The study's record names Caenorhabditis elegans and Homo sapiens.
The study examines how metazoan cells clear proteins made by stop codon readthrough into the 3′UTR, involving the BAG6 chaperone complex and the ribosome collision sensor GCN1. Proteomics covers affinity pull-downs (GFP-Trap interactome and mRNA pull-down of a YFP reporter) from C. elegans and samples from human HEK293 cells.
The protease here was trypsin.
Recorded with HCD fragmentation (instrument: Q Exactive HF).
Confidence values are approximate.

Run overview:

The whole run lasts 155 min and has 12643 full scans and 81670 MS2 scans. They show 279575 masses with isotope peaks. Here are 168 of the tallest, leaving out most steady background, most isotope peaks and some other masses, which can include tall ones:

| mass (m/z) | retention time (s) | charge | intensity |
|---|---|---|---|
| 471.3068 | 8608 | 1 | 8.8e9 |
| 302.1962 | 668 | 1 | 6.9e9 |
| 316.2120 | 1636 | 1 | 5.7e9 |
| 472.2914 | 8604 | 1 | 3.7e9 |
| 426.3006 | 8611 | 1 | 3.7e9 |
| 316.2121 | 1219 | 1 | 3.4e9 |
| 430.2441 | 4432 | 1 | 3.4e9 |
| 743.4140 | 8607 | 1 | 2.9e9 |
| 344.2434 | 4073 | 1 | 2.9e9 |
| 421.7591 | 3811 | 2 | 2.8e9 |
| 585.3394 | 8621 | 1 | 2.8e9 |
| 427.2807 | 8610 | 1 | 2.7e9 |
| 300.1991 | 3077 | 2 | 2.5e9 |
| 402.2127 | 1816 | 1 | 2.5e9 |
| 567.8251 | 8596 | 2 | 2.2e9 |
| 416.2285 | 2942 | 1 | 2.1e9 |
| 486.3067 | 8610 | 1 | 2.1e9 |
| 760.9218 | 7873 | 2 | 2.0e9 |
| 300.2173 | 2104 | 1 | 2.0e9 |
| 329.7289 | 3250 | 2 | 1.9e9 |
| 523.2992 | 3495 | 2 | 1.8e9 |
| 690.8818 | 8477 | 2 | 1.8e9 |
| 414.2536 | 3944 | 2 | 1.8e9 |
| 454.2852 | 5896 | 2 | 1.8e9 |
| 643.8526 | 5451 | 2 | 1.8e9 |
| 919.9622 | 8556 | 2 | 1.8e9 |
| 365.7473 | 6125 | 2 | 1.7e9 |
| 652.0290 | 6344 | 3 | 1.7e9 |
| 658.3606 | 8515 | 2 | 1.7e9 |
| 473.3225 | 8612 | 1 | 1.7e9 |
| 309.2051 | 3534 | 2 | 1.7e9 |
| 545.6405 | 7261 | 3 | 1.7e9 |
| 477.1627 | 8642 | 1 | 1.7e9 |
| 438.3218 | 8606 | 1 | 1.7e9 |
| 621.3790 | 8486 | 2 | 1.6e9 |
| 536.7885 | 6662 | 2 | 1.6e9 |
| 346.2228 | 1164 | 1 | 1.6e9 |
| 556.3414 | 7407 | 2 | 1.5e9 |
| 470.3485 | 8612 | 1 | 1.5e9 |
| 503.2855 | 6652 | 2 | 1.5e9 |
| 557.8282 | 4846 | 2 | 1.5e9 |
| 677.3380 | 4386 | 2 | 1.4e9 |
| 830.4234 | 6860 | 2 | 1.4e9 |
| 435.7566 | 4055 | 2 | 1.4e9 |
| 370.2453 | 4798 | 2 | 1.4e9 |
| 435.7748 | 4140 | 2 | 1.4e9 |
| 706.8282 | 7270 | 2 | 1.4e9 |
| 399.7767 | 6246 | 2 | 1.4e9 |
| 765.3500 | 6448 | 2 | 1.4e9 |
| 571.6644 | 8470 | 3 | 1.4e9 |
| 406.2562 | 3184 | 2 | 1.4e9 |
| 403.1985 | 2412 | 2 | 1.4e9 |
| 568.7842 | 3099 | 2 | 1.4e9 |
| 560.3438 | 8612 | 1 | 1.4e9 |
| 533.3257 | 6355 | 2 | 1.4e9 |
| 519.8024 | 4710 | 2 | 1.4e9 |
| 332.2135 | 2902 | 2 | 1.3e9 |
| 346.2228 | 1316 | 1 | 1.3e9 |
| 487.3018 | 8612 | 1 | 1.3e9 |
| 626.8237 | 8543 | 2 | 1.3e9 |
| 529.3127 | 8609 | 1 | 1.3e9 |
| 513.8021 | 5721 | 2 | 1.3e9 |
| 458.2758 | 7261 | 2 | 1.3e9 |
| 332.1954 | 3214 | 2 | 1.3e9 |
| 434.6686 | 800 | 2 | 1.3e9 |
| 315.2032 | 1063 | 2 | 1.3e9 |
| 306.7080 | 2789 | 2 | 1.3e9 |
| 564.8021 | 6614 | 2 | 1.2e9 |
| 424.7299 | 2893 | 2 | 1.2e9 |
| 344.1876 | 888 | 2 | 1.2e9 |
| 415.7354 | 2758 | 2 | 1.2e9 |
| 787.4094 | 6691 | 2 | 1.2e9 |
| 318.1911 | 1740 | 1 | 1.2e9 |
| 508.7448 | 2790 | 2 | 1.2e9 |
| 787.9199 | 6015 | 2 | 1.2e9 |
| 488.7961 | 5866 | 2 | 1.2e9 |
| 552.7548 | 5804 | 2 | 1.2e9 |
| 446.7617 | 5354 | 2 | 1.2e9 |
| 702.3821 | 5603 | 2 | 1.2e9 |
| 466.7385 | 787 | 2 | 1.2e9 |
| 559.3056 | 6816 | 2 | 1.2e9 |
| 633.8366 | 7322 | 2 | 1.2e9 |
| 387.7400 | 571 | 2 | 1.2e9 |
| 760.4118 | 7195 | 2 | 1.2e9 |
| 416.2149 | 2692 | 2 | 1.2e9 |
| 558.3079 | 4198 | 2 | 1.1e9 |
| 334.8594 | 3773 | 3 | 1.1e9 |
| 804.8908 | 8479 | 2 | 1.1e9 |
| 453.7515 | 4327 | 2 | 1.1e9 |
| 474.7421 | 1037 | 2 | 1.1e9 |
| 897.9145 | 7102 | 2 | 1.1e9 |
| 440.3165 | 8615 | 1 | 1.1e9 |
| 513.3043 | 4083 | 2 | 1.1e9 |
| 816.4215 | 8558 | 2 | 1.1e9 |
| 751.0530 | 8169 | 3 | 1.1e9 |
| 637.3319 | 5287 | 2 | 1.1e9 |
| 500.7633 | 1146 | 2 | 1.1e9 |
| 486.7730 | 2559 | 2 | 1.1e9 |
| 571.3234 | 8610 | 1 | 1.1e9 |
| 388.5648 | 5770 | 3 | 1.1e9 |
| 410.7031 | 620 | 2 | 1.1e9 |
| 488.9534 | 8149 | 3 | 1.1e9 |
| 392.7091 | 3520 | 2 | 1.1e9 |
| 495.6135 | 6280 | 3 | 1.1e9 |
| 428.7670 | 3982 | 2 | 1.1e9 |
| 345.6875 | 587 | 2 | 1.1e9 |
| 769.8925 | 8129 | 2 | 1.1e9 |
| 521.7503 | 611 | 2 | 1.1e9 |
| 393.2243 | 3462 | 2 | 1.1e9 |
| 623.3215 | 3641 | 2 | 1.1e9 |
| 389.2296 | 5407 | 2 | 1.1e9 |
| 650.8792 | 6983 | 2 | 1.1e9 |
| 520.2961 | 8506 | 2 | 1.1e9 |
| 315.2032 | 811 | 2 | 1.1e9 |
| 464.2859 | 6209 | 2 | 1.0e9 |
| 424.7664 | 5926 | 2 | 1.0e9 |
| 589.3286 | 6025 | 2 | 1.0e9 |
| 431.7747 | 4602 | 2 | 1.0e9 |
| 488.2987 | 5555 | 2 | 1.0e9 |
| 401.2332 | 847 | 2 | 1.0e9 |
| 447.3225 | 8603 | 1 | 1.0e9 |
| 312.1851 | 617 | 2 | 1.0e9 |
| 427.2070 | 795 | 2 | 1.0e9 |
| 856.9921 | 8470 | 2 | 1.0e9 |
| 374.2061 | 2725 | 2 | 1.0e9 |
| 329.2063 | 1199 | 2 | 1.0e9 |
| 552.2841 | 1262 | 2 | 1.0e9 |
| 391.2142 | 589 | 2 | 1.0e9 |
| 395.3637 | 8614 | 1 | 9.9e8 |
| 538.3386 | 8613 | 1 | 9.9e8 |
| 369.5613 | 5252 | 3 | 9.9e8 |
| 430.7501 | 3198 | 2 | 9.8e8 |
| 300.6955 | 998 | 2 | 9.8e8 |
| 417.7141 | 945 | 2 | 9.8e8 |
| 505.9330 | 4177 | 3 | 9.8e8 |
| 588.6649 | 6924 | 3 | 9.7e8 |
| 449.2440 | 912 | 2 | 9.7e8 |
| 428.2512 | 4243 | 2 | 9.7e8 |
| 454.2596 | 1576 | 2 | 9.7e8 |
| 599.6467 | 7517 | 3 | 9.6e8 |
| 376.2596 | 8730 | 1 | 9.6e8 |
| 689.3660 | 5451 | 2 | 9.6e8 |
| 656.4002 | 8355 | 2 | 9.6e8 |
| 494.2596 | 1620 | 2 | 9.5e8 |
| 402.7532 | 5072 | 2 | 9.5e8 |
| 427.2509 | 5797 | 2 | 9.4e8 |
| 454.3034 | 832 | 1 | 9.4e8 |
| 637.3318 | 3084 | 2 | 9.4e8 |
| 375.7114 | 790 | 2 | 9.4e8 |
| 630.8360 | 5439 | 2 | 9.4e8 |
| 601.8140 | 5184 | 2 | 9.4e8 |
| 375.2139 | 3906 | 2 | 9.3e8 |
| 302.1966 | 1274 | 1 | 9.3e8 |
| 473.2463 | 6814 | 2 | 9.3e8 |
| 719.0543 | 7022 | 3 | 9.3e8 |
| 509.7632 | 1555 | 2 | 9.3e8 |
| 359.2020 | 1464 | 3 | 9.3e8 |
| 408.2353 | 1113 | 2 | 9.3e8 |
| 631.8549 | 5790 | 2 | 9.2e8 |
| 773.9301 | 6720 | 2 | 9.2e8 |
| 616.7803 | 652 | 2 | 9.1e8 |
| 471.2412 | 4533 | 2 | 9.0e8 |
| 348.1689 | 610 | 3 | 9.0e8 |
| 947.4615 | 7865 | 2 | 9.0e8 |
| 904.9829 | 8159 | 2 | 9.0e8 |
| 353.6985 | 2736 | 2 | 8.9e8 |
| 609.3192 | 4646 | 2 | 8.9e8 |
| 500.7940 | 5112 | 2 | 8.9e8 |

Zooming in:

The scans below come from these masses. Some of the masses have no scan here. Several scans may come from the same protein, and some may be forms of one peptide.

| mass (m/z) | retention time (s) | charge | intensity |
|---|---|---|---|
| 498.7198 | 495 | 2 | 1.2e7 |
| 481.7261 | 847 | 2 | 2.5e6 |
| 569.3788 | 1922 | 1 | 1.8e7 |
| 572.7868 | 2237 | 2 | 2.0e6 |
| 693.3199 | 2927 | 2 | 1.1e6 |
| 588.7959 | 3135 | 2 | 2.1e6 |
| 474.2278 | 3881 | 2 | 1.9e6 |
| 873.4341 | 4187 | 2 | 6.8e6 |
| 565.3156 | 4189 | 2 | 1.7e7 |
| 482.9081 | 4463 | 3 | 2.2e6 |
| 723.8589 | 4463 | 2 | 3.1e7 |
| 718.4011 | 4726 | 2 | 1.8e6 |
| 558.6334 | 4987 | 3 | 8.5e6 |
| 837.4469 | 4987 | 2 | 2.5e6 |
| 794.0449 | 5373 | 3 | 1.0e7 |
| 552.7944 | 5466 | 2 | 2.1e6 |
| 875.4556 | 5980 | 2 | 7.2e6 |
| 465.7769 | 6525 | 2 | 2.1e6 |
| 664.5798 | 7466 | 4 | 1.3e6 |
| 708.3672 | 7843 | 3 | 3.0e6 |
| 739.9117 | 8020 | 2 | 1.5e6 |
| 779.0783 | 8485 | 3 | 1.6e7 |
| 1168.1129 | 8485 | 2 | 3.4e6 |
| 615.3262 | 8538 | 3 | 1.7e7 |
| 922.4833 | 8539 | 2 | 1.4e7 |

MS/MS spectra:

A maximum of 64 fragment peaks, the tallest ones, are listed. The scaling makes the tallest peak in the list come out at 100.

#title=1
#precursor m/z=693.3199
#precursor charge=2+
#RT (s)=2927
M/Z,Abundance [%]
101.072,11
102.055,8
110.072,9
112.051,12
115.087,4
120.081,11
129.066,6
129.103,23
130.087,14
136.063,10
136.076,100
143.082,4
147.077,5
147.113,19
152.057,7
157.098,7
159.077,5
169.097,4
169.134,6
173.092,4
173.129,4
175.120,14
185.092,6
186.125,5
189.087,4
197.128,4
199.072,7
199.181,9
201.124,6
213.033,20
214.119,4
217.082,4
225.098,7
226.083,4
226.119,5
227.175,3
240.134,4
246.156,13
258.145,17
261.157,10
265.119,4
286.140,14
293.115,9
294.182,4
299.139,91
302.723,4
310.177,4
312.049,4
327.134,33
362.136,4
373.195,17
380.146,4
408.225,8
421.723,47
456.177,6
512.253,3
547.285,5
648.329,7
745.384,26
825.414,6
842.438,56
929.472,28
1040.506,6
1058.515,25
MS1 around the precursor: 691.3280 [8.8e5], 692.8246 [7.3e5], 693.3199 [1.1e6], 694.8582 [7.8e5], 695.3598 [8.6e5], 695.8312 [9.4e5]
Peak identities:
102.06,immonium E
136.08,immonium Y
157.10,internal SP-CO
173.09,internal TA
175.12,y1
185.09,internal SP
189.09,internal ES-CO
199.07,internal ES-H2O
217.08,internal ES
246.16,y2
265.12,internal YE-CO
293.12,internal YE
299.14,a2
327.13,b2
362.14,internal YES-H2O
373.20,y7++
380.15,internal YES
421.72,y8++
456.18,b3
547.29,y5
648.33,y6
745.38,y7
825.41,y8-NH3
842.44,y8
929.47,y9
1040.51,y10-H2O
1058.52,y10
Best match: YYESPPTATEAR via the M+1 peak [0.90]
From: PUM-HD domain-containing protein (puf-3, Q9U2G4)

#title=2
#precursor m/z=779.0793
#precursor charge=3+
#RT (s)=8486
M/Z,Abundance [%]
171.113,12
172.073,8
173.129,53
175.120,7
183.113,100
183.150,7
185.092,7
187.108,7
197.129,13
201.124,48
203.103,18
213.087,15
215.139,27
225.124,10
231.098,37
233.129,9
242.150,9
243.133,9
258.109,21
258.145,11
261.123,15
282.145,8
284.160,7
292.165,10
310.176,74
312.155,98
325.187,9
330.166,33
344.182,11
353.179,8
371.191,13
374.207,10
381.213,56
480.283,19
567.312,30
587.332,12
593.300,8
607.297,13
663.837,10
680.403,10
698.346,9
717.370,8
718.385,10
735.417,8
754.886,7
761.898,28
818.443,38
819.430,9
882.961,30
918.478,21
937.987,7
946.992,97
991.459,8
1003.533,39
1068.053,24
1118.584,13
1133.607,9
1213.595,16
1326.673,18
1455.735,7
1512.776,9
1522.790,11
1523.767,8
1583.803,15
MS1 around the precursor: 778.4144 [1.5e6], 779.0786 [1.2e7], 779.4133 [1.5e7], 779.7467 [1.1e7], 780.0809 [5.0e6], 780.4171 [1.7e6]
Peak identities:
171.11,internal LG
173.13,a2
183.11,b2-H2O
187.11,internal SV
201.12,b2
203.10,internal TE-CO
213.09,internal TE-H2O
215.14,internal EL-CO
225.12,internal EL-H2O
231.10,internal TE
242.15,internal LGA
243.13,internal EL
258.11,internal GAE
258.15,internal SVA
284.16,y5++
292.17,y2-H2O
310.18,y2
312.16,b3-H2O
330.17,b3
344.18,internal TEL
371.19,internal ELGA
381.21,y3
480.28,y4
567.31,y5
680.40,y6
718.39,y12++
761.90,y13++
818.44,y14++
882.96,y15++
918.48,y16++
937.99,y17-H2O++
946.99,y17++
1003.53,y18++
1068.05,y19++
1118.58,y20++
1522.79,y13
Best match: VTELGAELSNEERNLLSVAYK [0.99]
From: 14-3-3-like protein 2 (ftt-2, Q20655)

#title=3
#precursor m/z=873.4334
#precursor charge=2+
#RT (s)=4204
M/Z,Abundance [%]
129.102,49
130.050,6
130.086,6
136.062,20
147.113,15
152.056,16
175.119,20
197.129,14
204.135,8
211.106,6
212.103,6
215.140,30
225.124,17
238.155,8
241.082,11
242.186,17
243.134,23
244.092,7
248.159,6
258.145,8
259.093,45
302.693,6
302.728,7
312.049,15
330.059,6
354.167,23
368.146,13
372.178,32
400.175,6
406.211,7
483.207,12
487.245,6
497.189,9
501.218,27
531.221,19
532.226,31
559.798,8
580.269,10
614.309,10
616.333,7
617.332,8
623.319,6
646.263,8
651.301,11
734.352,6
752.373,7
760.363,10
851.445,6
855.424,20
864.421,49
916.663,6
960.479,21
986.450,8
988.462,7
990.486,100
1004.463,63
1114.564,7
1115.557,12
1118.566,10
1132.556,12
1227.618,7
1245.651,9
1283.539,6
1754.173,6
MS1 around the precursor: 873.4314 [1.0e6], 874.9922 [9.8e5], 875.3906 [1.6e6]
Peak identities: no assignments
Best match: no reliable match

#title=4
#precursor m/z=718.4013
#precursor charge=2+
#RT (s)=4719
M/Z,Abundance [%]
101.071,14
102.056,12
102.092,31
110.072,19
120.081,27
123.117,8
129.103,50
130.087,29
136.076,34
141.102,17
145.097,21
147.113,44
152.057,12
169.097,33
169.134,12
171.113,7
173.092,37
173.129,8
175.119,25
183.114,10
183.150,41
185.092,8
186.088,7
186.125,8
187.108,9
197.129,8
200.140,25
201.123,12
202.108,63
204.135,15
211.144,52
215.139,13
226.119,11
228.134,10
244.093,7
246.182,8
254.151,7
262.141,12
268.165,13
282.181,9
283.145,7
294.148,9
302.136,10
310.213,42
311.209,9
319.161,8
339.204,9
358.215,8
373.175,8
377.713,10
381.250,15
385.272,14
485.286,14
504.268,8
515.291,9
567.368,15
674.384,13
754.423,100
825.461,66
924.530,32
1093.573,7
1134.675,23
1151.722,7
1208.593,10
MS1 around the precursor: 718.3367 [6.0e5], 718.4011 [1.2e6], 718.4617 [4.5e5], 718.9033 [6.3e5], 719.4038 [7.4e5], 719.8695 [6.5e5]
Peak identities:
102.06,immonium E
145.10,a2
173.09,b2
175.12,y1
268.17,internal VAP
302.14,b3
310.21,internal PLV
339.20,internal VAPA
377.71,y8++
381.25,internal PLVA
515.29,y5
754.42,y8
825.46,y9
924.53,y10
1134.68,y12
Best match: TAEPLVAPAAPATAR [0.99]
From: Nuclear pore complex protein npp-16 (npp-16, Q7K6X4)

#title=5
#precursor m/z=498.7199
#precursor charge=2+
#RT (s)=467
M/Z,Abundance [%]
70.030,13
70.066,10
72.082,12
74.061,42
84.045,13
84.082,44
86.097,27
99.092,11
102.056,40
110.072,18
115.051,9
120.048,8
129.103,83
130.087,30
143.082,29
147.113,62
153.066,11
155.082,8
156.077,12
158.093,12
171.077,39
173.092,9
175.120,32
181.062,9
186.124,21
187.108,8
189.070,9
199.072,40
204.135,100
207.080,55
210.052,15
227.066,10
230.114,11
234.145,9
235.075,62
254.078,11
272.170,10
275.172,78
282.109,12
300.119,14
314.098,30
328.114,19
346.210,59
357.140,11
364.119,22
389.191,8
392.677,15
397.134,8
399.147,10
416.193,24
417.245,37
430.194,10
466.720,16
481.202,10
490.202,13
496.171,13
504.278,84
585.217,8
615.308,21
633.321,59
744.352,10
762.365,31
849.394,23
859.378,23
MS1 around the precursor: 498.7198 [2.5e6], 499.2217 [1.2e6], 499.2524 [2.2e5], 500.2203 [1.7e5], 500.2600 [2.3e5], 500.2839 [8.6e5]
Peak identities:
84.05,immonium Q-NH3
84.08,immonium K-NH3
120.05,a1
129.10,y1-H2O
130.09,y1-NH3
147.11,y1
171.08,b2-CH4SO
207.08,a2
235.08,b2
275.17,y2
300.12,b3-CH4SO
364.12,b3
416.19,y7-H2O++
466.72,precursor-CH4SO++
490.20,precursor-NH3++
615.31,y5-H2O
633.32,y5
744.35,y6-H2O
762.37,y6
849.39,y7
Best match: M[+15.9949]SQ[+0.9840]DDKQK [0.99]
From: Nematode cuticle collagen N-terminal domain-containing protein (col-73, P91250)

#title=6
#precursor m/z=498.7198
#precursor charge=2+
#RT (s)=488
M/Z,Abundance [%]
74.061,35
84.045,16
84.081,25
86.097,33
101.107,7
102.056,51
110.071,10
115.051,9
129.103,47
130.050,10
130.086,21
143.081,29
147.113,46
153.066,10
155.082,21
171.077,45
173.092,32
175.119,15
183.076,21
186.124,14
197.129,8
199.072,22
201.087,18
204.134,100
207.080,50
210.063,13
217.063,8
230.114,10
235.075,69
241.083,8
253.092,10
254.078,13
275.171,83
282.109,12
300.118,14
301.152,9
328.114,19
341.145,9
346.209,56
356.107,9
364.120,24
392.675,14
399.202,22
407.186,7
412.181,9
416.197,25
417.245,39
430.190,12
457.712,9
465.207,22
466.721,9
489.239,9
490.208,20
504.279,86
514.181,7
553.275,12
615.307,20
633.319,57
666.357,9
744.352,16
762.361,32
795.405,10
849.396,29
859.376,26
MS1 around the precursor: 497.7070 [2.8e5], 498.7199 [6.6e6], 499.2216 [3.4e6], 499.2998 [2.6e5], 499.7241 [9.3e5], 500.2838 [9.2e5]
The same precursor as scan 5 and at about the same time. The peaks in common include that scan's b2, b3, y1, y2, y5, y6 and y7.
Peak identities:
84.05,immonium Q-NH3
84.08,immonium K-NH3
101.11,immonium K
129.10,y1-H2O
130.09,y1-NH3
147.11,y1
171.08,b2-CH4SO
207.08,a2
217.06,b2-H2O
235.08,b2
275.17,y2
300.12,b3-CH4SO
364.12,b3
416.20,y7-H2O++
466.72,precursor-CH4SO++
490.21,precursor-NH3++
615.31,y5-H2O
633.32,y5
744.35,y6-H2O
762.36,y6
849.40,y7
Best match: M[+15.9949]SQ[+0.9840]DDKQK [0.99]
From: Nematode cuticle collagen N-terminal domain-containing protein (col-73, P91250)

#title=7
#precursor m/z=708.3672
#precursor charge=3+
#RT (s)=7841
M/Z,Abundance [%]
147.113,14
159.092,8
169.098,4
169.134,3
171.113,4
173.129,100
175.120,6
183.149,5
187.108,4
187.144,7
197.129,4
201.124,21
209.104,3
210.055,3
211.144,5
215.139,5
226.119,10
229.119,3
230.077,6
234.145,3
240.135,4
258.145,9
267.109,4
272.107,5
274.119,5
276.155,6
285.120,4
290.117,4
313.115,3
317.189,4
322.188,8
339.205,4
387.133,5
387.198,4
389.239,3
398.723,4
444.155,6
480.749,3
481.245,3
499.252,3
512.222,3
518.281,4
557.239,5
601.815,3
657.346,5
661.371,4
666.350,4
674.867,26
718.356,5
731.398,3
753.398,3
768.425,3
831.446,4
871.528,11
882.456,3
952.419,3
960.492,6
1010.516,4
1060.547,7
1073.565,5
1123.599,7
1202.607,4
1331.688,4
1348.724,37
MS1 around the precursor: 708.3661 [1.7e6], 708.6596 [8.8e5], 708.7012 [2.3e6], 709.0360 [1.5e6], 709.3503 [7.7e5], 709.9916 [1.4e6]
Peak identities:
147.11,y1
171.11,internal IG
173.13,a2
183.15,internal IP-CO
187.14,internal TI-CO
197.13,internal TI-H2O
201.12,b2
211.14,internal IP
215.14,internal TI
226.12,internal PQ
230.08,internal GDG
240.14,b3-H2O
258.15,b3
272.11,internal GMT-H2O
276.16,y2
290.12,internal GMT
339.21,internal IPQ
389.24,y3
518.28,y4
666.35,y11-NH3++
674.87,y11++
731.40,y12++
768.43,y6
882.46,y7
1010.52,y8
1123.60,y9
1331.69,y11-NH3
1348.72,y11
Best match: SIGDGMTIPQLQNHLEIEK [0.99]
From: Activating signal cointegrator 1 complex subunit 3 (CELE_Y54E2A.4, Q9XWI1)

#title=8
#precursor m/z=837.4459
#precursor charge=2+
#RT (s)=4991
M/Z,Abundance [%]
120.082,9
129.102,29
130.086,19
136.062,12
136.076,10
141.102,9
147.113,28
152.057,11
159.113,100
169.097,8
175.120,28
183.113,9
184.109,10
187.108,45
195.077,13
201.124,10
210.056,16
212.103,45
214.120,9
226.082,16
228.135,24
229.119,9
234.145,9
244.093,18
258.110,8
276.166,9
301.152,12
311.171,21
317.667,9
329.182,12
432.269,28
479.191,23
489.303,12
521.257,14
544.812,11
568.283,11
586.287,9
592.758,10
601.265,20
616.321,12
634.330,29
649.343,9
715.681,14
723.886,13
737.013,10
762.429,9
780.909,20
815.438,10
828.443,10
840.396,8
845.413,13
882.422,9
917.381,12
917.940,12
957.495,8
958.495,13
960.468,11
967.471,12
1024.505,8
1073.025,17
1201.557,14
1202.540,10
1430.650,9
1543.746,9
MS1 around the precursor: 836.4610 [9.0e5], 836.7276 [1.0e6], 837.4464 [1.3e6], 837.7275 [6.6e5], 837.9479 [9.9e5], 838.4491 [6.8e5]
Peak identities:
175.12,y1
228.14,b2
258.11,internal AGE
276.17,y2
311.17,b3-H2O
329.18,b3
432.27,y3
544.81,y9++
568.28,b6-H2O
586.29,b6
616.32,y5-H2O
634.33,y5
723.89,y13++
780.91,y14++
828.44,precursor-H2O++
845.41,y7-NH3
958.50,y8-NH3
Best match: INTAGELIIDSDRTR [0.99]
From: Large ribosomal subunit protein mL62 (mrpl-58, Q95QC2)

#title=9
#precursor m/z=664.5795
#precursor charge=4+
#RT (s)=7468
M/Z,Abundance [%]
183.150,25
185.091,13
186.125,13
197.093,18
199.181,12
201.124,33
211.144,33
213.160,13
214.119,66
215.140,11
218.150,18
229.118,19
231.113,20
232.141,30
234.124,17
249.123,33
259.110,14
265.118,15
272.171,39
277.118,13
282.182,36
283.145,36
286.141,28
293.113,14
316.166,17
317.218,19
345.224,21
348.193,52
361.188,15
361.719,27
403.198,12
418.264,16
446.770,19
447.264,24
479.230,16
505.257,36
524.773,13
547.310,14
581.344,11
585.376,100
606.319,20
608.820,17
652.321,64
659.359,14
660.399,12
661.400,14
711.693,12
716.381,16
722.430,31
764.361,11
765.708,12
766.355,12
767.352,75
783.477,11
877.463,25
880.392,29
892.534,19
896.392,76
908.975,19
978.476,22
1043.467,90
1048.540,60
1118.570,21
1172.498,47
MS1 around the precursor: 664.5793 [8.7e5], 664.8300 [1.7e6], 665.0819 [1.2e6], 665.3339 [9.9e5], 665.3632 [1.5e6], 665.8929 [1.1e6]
Peak identities:
186.13,a2
197.09,b2-NH3
214.12,b2
361.19,b3
361.72,y6++
418.26,y7++
446.77,y8++
585.38,y5
606.32,y16+++
722.43,y6
765.71,y20+++
892.53,y8
908.98,y16++
Best match: VNFYEGEPSHDIM[+15.9949]IDGIHPTIVR [0.90]
From: Conserved domain protein (C18E9.5, Q18091)
Probable co-eluting peptide: GVEFEDFC[+57.0215]LGR, charge 2, m/z 664.80; its peaks: y2 232.14, b3 286.14, y3 345.22, y4 505.26, y5 652.32, y6 767.35, y7 896.39, y8 1043.47, y9 1172.50

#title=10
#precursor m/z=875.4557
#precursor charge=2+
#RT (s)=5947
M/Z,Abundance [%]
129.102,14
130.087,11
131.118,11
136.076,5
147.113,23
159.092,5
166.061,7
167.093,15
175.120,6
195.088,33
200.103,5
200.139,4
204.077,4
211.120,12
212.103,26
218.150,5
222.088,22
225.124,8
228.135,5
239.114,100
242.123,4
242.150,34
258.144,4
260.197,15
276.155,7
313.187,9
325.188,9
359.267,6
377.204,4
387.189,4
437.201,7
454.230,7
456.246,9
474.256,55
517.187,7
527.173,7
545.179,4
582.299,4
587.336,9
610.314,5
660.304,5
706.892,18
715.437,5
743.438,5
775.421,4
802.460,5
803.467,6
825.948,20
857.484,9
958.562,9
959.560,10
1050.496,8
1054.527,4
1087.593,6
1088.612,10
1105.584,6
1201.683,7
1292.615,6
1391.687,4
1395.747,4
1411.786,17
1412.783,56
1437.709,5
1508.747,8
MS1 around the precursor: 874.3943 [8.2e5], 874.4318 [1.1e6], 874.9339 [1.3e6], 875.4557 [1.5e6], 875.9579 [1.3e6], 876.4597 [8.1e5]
Peak identities:
129.10,y1-H2O
130.09,y1-NH3
147.11,y1
225.12,b2-NH3
242.15,b2
258.14,y2-H2O
276.16,y2
313.19,b3
377.20,y3
456.25,y4-H2O
474.26,y4
587.34,y5
743.44,y7
857.48,y8
1087.59,y10-H2O
1105.58,y10
1437.71,y14
1508.75,y15
Best match: IQASSSATFNGVIPTEK [0.99]
From: Large ribosomal subunit protein mL62 (mrpl-58, Q95QC2)

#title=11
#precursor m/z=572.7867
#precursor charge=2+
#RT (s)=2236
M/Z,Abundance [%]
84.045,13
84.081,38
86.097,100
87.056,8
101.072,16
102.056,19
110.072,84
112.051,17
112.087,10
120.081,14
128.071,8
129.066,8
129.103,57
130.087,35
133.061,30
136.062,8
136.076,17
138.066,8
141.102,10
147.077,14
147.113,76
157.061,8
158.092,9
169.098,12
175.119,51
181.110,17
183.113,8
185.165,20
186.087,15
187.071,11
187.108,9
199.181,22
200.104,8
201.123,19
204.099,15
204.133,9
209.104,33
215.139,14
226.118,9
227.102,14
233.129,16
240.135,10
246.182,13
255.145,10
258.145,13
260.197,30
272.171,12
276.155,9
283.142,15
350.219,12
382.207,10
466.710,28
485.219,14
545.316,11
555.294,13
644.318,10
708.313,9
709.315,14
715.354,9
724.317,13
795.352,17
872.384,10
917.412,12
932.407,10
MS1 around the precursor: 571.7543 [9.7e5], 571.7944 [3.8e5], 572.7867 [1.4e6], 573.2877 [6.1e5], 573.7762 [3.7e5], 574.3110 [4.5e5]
Peak identities:
84.05,immonium E-H2O
84.08,immonium K-NH3
86.10,immonium L/I
102.06,immonium E
110.07,immonium H
120.08,immonium F
129.10,y1-H2O
130.09,y1-NH3
147.11,y1
185.17,a2
258.15,y2-H2O
276.16,y2
350.22,b3
466.71,y8++
724.32,y6
795.35,y7
932.41,y8
Best match: VIHAFGDEEK [0.99]
From: Activating signal cointegrator 1 complex subunit 3 (CELE_Y54E2A.4, Q9XWI1)

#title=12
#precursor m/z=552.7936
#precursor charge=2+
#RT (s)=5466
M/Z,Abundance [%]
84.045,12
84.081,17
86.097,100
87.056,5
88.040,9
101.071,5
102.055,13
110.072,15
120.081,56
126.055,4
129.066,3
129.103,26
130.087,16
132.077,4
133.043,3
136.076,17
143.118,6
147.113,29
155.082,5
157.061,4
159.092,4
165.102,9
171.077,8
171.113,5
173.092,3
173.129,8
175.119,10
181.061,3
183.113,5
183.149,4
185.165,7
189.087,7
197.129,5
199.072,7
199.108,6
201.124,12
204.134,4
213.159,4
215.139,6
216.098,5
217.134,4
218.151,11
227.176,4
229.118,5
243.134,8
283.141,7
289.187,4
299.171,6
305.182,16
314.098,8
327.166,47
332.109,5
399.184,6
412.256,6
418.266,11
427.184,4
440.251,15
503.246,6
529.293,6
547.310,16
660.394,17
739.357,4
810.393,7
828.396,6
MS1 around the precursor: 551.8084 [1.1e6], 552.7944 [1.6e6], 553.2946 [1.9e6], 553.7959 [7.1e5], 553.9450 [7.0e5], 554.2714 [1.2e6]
Peak identities:
84.05,immonium E-H2O
84.08,immonium K-NH3
86.10,immonium L/I
88.04,immonium D
102.06,a1
129.10,y1-H2O
130.09,y1-NH3
147.11,y1
189.09,a2
199.07,b2-H2O
201.12,y2-NH3
218.15,y2
305.18,y3
314.10,b3-H2O
332.11,b3
418.27,y4
427.18,b4-H2O
529.29,y5-H2O
547.31,y5
660.39,y6
Best match: ESDLLELSAK [0.99]
From: Activating signal cointegrator 1 complex subunit 3 (CELE_Y54E2A.4, Q9XWI1)

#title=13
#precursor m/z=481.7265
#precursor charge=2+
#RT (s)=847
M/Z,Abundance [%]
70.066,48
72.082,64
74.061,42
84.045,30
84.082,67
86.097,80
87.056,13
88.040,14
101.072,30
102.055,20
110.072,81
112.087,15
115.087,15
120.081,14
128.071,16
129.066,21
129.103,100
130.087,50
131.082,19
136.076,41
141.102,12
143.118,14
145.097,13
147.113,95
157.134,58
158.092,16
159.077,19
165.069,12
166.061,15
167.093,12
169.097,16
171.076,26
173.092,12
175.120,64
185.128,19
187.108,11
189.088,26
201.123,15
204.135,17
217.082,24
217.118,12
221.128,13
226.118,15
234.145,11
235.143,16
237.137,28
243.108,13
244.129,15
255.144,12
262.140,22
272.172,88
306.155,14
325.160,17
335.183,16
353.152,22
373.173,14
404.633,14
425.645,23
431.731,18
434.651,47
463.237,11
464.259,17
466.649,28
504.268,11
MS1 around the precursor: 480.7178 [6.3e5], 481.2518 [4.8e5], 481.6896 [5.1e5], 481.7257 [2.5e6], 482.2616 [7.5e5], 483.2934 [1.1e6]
Peak identities:
74.06,a1
84.05,immonium E-H2O
84.08,immonium K-NH3
86.10,immonium L/I
87.06,immonium N
88.04,immonium D
101.07,immonium Q
102.06,immonium E
129.10,y1-H2O
130.09,y1-NH3
147.11,y1
189.09,a2
217.08,b2
244.13,y2-H2O
262.14,y2
373.17,y3-H2O
504.27,y4
Best match: TDNQLEDK [0.95]
From: Ribosomal RNA small subunit methyltransferase nep-1 (emg-1, Q9XX15)

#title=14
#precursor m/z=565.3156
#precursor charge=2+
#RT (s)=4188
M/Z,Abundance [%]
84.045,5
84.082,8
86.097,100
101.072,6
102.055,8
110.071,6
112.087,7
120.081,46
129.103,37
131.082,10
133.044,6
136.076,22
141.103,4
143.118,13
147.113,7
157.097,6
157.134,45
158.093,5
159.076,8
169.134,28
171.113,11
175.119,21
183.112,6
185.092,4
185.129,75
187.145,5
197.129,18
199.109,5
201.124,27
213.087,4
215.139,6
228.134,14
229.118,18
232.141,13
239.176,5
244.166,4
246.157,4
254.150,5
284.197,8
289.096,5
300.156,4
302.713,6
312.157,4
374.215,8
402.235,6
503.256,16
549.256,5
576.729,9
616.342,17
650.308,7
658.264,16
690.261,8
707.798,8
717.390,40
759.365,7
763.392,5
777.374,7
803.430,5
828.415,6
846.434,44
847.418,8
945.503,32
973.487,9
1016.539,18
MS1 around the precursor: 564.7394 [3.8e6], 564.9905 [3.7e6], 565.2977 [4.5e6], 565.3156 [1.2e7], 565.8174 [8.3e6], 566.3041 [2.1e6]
Peak identities:
84.05,immonium E-H2O
86.10,immonium L/I
101.07,immonium Q
102.06,immonium E
112.09,immonium R-NH3
143.12,internal AV-CO
157.13,a2
158.09,y1-NH3
171.11,internal AV
175.12,y1
185.13,b2
187.15,internal TI-CO
197.13,internal TI-H2O
201.12,internal VE-CO
215.14,internal TI
229.12,internal VE
246.16,y2
284.20,b3
300.16,internal AVE
374.22,y3
503.26,y4
616.34,y5
717.39,y6
828.42,y7-H2O
846.43,y7
945.50,y8
1016.54,y9
Best match: IAVETIEQAR [0.99]
From: 26S proteasome non-ATPase regulatory subunit 3 (rpn-3, Q04908)

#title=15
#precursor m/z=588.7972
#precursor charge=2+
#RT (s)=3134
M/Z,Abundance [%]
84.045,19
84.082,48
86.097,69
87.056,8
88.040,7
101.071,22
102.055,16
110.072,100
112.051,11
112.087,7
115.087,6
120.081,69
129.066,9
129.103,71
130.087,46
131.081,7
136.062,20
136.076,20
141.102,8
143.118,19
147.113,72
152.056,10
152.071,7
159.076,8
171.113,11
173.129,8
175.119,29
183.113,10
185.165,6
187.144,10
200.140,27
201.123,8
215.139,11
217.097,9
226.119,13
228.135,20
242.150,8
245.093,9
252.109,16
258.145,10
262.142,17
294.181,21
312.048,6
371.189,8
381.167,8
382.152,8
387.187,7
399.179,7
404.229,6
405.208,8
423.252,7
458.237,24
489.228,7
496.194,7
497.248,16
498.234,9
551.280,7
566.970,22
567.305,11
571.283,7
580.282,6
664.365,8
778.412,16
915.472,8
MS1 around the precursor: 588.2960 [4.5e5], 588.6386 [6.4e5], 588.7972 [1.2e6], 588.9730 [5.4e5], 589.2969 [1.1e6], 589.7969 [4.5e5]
Peak identities:
84.05,immonium E-H2O
84.08,immonium K-NH3
86.10,immonium L/I
87.06,immonium N
101.07,immonium Q
102.06,immonium E
110.07,immonium H
120.08,immonium F
129.10,y1-H2O
130.09,y1-NH3
147.11,y1
200.14,internal NL-CO
228.14,internal NL
245.09,b2-NH3
252.11,internal NH
294.18,y2
371.19,a3
381.17,b3-H2O
382.15,b3-NH3
399.18,b3
404.23,y3-H2O
405.21,y3-NH3
458.24,y7++
496.19,b4-NH3
551.28,y4
580.28,precursor-NH3++
664.37,y5
778.41,y6
915.47,y7
Best match: FNHNLEQFK [0.99]
From: 26S proteasome non-ATPase regulatory subunit 3 (rpn-3, Q04908)

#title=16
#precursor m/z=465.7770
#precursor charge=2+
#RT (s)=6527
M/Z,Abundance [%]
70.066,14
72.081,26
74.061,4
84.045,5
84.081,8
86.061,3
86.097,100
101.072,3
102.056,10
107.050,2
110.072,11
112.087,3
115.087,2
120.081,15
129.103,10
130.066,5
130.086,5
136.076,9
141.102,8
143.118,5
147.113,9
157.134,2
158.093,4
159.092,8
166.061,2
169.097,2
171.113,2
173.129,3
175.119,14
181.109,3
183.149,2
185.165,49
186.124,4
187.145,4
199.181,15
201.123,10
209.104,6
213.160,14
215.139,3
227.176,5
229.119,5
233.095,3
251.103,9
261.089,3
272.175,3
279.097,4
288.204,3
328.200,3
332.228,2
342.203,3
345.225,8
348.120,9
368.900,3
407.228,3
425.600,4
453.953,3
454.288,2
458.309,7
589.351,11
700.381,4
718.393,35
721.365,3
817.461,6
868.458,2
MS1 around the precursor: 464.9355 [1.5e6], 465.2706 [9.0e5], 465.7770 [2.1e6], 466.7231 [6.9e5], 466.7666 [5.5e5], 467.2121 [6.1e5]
Peak identities:
72.08,immonium V
84.05,immonium E-H2O
86.10,immonium L/I
102.06,immonium E
112.09,immonium R-NH3
143.12,internal LG-CO
158.09,y1-NH3
171.11,internal LG
175.12,y1
185.17,a2
201.12,internal VE-CO
213.16,b2
229.12,internal VE
233.10,internal EM-CO
261.09,internal EM
288.20,y2
328.20,y3-NH3
342.20,b3
345.23,y3
458.31,y4
589.35,y5
700.38,y6-H2O
718.39,y6
817.46,y7
Best match: LVEMLGLR [0.99]
From: Beta-catenin-like protein 1 N-terminal domain-containing protein (ctnb-1, P91401)

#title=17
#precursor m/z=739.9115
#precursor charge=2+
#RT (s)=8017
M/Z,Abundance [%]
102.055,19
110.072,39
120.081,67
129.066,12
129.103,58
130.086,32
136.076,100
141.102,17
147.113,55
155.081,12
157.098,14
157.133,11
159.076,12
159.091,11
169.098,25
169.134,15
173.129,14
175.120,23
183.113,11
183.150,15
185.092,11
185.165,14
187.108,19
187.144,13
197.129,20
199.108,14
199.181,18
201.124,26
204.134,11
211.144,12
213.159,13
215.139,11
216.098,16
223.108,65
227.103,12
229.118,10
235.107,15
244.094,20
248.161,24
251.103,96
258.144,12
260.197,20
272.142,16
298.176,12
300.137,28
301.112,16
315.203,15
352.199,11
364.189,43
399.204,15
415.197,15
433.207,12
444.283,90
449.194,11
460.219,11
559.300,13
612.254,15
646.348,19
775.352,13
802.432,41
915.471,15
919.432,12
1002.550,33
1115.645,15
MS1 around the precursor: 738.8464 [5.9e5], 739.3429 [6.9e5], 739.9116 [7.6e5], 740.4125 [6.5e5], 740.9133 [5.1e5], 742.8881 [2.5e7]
Peak identities:
129.10,y1-H2O
130.09,y1-NH3
136.08,immonium Y
147.11,y1
157.10,internal GV
169.10,internal VS-H2O
169.13,internal PV-CO
173.13,internal LS-CO
183.11,internal LS-H2O
187.11,internal VS
197.13,internal PV
201.12,internal LS
223.11,a2
248.16,y2
251.10,b2
258.14,internal SLG
298.18,internal PVT
364.19,b3
444.28,y4
646.35,y6
802.43,y8
1002.55,y10
1115.65,y11
Best match: SYLLSLGVSDPVTK [0.99]
From: Vacuolar protein-sorting-associated protein 36 (vps-36, Q19519)

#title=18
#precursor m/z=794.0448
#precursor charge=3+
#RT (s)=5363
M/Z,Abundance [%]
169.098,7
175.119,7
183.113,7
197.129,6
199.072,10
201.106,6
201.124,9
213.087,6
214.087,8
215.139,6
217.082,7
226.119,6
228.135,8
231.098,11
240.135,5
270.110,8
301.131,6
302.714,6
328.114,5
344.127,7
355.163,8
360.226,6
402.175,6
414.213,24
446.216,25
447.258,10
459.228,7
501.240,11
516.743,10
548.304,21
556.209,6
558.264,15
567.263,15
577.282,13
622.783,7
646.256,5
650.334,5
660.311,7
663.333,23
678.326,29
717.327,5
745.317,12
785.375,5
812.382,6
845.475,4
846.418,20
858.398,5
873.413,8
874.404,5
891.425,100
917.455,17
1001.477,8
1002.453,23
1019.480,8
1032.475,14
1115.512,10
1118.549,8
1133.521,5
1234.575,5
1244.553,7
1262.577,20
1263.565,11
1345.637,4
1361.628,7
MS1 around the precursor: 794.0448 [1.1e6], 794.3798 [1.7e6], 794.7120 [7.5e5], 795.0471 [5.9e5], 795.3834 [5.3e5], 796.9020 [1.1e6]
Peak identities:
169.10,internal PA
199.07,internal DT-H2O
213.09,internal TE-H2O
217.08,internal DT
226.12,internal QP
228.14,internal VQ
231.10,internal TE
240.14,internal PAA
301.13,internal HY
344.13,internal PMD
355.16,internal PAAD
360.23,y3
402.18,internal HYT
414.21,b3
446.22,y8++
447.26,y4
459.23,b8++
501.24,y9-H2O++
516.74,b9++
548.30,y5
558.26,b10-H2O++
567.26,b10++
577.28,b4
622.78,b11-H2O++
650.33,a5
660.31,b5-H2O
663.33,y6
678.33,b5
785.38,b14-NH3++
846.42,b7
873.41,y8-H2O
874.40,y8-NH3
891.43,y8
917.46,b8
1001.48,y9-H2O
1002.45,y9-NH3
1019.48,y9
1032.48,b9
1115.51,b10-H2O
1118.55,y10
1133.52,b10
1234.58,a11
1244.55,b11-H2O
1262.58,b11
1361.63,b12
Best match: YLHYTPAADTEVQPMDTSNVK [0.99]
From: 26S proteasome non-ATPase regulatory subunit 3 (rpn-3, Q04908)

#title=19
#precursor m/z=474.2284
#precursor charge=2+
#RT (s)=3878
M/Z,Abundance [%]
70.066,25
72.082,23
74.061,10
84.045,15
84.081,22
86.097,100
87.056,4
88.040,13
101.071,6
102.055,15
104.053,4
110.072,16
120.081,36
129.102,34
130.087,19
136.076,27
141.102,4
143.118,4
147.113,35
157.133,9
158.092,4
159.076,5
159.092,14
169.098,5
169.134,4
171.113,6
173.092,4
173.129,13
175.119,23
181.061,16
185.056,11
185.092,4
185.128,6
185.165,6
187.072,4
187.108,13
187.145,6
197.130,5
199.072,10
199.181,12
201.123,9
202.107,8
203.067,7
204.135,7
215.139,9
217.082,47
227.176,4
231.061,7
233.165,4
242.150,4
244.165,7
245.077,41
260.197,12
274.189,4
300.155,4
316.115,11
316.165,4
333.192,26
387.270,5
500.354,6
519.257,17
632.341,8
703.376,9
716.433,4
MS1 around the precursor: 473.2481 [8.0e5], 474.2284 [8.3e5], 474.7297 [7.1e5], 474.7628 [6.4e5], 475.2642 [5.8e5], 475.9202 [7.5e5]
Peak identities:
84.05,immonium E-H2O
84.08,immonium K-NH3
86.10,immonium L/I
88.04,a1
102.06,immonium E
129.10,y1-H2O
130.09,y1-NH3
143.12,internal IG-CO
147.11,y1
157.13,internal AI-CO
159.08,internal GE-CO
159.09,immonium W
171.11,internal IG
185.13,internal AI
187.07,internal GE
217.08,a2
242.15,internal AIG
245.08,b2
300.16,internal IGE
316.12,b3
316.17,y2-NH3
333.19,y2
519.26,y4
632.34,y5
703.38,y6
Best match: DEAIGEWK [0.95]
From: Intermediate filament protein ifa-1 (ifa-1, P90901)

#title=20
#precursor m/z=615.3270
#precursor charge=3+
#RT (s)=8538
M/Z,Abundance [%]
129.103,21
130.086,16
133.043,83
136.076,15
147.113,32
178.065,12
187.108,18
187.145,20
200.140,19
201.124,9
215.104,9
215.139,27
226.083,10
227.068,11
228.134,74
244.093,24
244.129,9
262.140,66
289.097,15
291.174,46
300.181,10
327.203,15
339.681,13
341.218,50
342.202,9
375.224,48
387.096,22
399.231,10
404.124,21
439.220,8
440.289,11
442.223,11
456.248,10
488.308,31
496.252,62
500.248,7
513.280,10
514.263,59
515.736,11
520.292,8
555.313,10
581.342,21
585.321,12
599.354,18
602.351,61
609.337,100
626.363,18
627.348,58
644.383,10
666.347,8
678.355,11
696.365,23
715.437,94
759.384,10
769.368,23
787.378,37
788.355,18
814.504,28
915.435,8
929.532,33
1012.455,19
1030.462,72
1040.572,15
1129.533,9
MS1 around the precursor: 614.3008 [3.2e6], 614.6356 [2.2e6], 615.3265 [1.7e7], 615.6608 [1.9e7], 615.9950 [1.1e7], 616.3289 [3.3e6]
Peak identities:
129.10,y1-H2O
130.09,y1-NH3
133.04,immonium C(cam)
147.11,y1
187.11,internal DV-CO
200.14,internal LN-CO
215.10,internal DV
215.14,a2
228.13,internal LN
244.09,internal QD
244.13,y2-H2O
262.14,y2
289.10,internal C[+57.0215]Q
327.20,internal VLN
341.22,internal LNL
342.20,internal LLD
375.22,y3
399.23,b3
404.12,internal C[+57.0215]QD
440.29,internal VLNL
456.25,internal QDVL
488.31,y4
496.25,b4-H2O
514.26,b4
515.74,b8++
520.29,y9-H2O++
585.32,y5-NH3
599.35,a5
602.35,y5
609.34,b5-H2O
627.35,b5
715.44,y6
759.38,a6
769.37,b6-H2O
787.38,b6
814.50,y7
915.44,b7
929.53,y8
1012.46,b8-H2O
1030.46,b8
1040.57,y9-NH3
1129.53,b9
Best match: ELRDIC[+57.0215]QDVLNLLDK [0.99]
From: 14-3-3-like protein 2 (ftt-2, Q20655)

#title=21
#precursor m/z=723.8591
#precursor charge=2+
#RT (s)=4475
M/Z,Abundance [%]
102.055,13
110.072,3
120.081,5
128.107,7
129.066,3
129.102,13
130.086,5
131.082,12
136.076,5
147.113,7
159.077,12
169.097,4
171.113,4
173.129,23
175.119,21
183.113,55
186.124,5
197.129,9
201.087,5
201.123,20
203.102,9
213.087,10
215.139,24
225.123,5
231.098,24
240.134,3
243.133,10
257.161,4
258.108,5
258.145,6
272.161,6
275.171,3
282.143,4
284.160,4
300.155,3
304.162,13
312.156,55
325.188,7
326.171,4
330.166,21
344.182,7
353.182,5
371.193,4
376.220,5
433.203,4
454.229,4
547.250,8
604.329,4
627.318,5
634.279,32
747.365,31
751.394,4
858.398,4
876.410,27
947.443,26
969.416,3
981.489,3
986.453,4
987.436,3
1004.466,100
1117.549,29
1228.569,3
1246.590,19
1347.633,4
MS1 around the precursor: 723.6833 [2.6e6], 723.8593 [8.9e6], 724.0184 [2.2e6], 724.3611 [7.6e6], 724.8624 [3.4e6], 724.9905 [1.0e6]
Relative to scan 2, this peptide measures about 888.51 Da lighter. Recurring here: scan 2's b2 and b3. Moved by the same mass: scan 2's y13 to 634.28 (y5 here).
Peak identities:
102.06,immonium E
129.07,internal GA
171.11,internal LG
173.13,a2
175.12,y1
183.11,b2-H2O
201.09,internal AE
201.12,b2
203.10,internal TE-CO
213.09,internal TE-H2O
215.14,internal EL-CO
225.12,internal EL-H2O
231.10,internal TE
243.13,internal EL
258.11,internal GAE
282.14,internal ELG-H2O
300.16,internal ELG
304.16,y2
312.16,b3-H2O
326.17,internal TEL-H2O
330.17,b3
344.18,internal TEL
371.19,internal ELGA
433.20,y3
547.25,y4
634.28,y5
747.37,y6
858.40,y7-H2O
876.41,y7
947.44,y8
986.45,y9-H2O
987.44,y9-NH3
1004.47,y9
1117.55,y10
1228.57,y11-H2O
1246.59,y11
1347.63,y12
Best match: VTELGAELSNEER [0.99]
From: 14-3-3-like protein 2 (ftt-2, Q20655)

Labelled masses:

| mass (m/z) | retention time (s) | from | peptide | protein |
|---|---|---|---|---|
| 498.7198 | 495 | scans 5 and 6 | M[+15.9949]SQ[+0.9840]DDKQK | col-73 |
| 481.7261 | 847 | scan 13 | TDNQLEDK | emg-1 |
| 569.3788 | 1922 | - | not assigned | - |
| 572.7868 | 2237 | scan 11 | VIHAFGDEEK | Activating signal cointegrator 1 complex subunit 3 (Q9XWI1) |
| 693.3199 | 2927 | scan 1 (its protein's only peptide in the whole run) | YYESPPTATEAR via the M+1 peak | puf-3 (rests on one peptide) |
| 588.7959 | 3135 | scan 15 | FNHNLEQFK | rpn-3 |
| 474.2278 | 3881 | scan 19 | DEAIGEWK | ifa-1 |
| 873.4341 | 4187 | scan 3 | not assigned | - |
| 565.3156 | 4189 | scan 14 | IAVETIEQAR | rpn-3 |
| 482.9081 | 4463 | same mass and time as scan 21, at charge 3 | VTELGAELSNEER | ftt-2 |
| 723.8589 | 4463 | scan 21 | VTELGAELSNEER | ftt-2 |
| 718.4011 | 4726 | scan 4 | TAEPLVAPAAPATAR | npp-16 |
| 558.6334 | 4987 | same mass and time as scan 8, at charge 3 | INTAGELIIDSDRTR | mrpl-58 |
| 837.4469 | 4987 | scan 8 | INTAGELIIDSDRTR | mrpl-58 |
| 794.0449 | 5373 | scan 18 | YLHYTPAADTEVQPMDTSNVK | rpn-3 |
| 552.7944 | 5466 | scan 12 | ESDLLELSAK | Activating signal cointegrator 1 complex subunit 3 (Q9XWI1) |
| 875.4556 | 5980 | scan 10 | IQASSSATFNGVIPTEK | mrpl-58 |
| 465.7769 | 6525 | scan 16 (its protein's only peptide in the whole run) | LVEMLGLR | ctnb-1 (rests on one peptide) |
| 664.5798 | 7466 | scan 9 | VNFYEGEPSHDIM[+15.9949]IDGIHPTIVR | C18E9.5 |
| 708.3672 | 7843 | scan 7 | SIGDGMTIPQLQNHLEIEK | Activating signal cointegrator 1 complex subunit 3 (Q9XWI1) |
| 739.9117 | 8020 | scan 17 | SYLLSLGVSDPVTK | vps-36 |
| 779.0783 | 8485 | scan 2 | VTELGAELSNEERNLLSVAYK | ftt-2 |
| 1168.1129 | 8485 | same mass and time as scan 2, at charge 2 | VTELGAELSNEERNLLSVAYK | ftt-2 |
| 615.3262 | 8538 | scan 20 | ELRDIC[+57.0215]QDVLNLLDK | ftt-2 |
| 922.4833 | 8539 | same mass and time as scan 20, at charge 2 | ELRDIC[+57.0215]QDVLNLLDK | ftt-2 |

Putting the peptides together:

- Scans 2, 20 and 21: 3 peptides of 14-3-3-like protein 2 (ftt-2, Q20655). These scans cover residues 31-51 and 91-105 of its 248 residues.
- Scans 7, 11 and 12: 3 peptides of Activating signal cointegrator 1 complex subunit 3 (CELE_Y54E2A.4, Q9XWI1). These scans cover residues 190-199, 1001-1010 and 1829-1847 of its 2017 residues.
- Scans 8 and 10: 2 peptides of Large ribosomal subunit protein mL62 (mrpl-58, Q95QC2). These scans cover residues 16-32 and 83-97 of its 165 residues.
- Scans 14, 15 and 18: 3 peptides of 26S proteasome non-ATPase regulatory subunit 3 (rpn-3, Q04908). These scans cover residues 94-114, 343-351 and 474-483 of its 504 residues.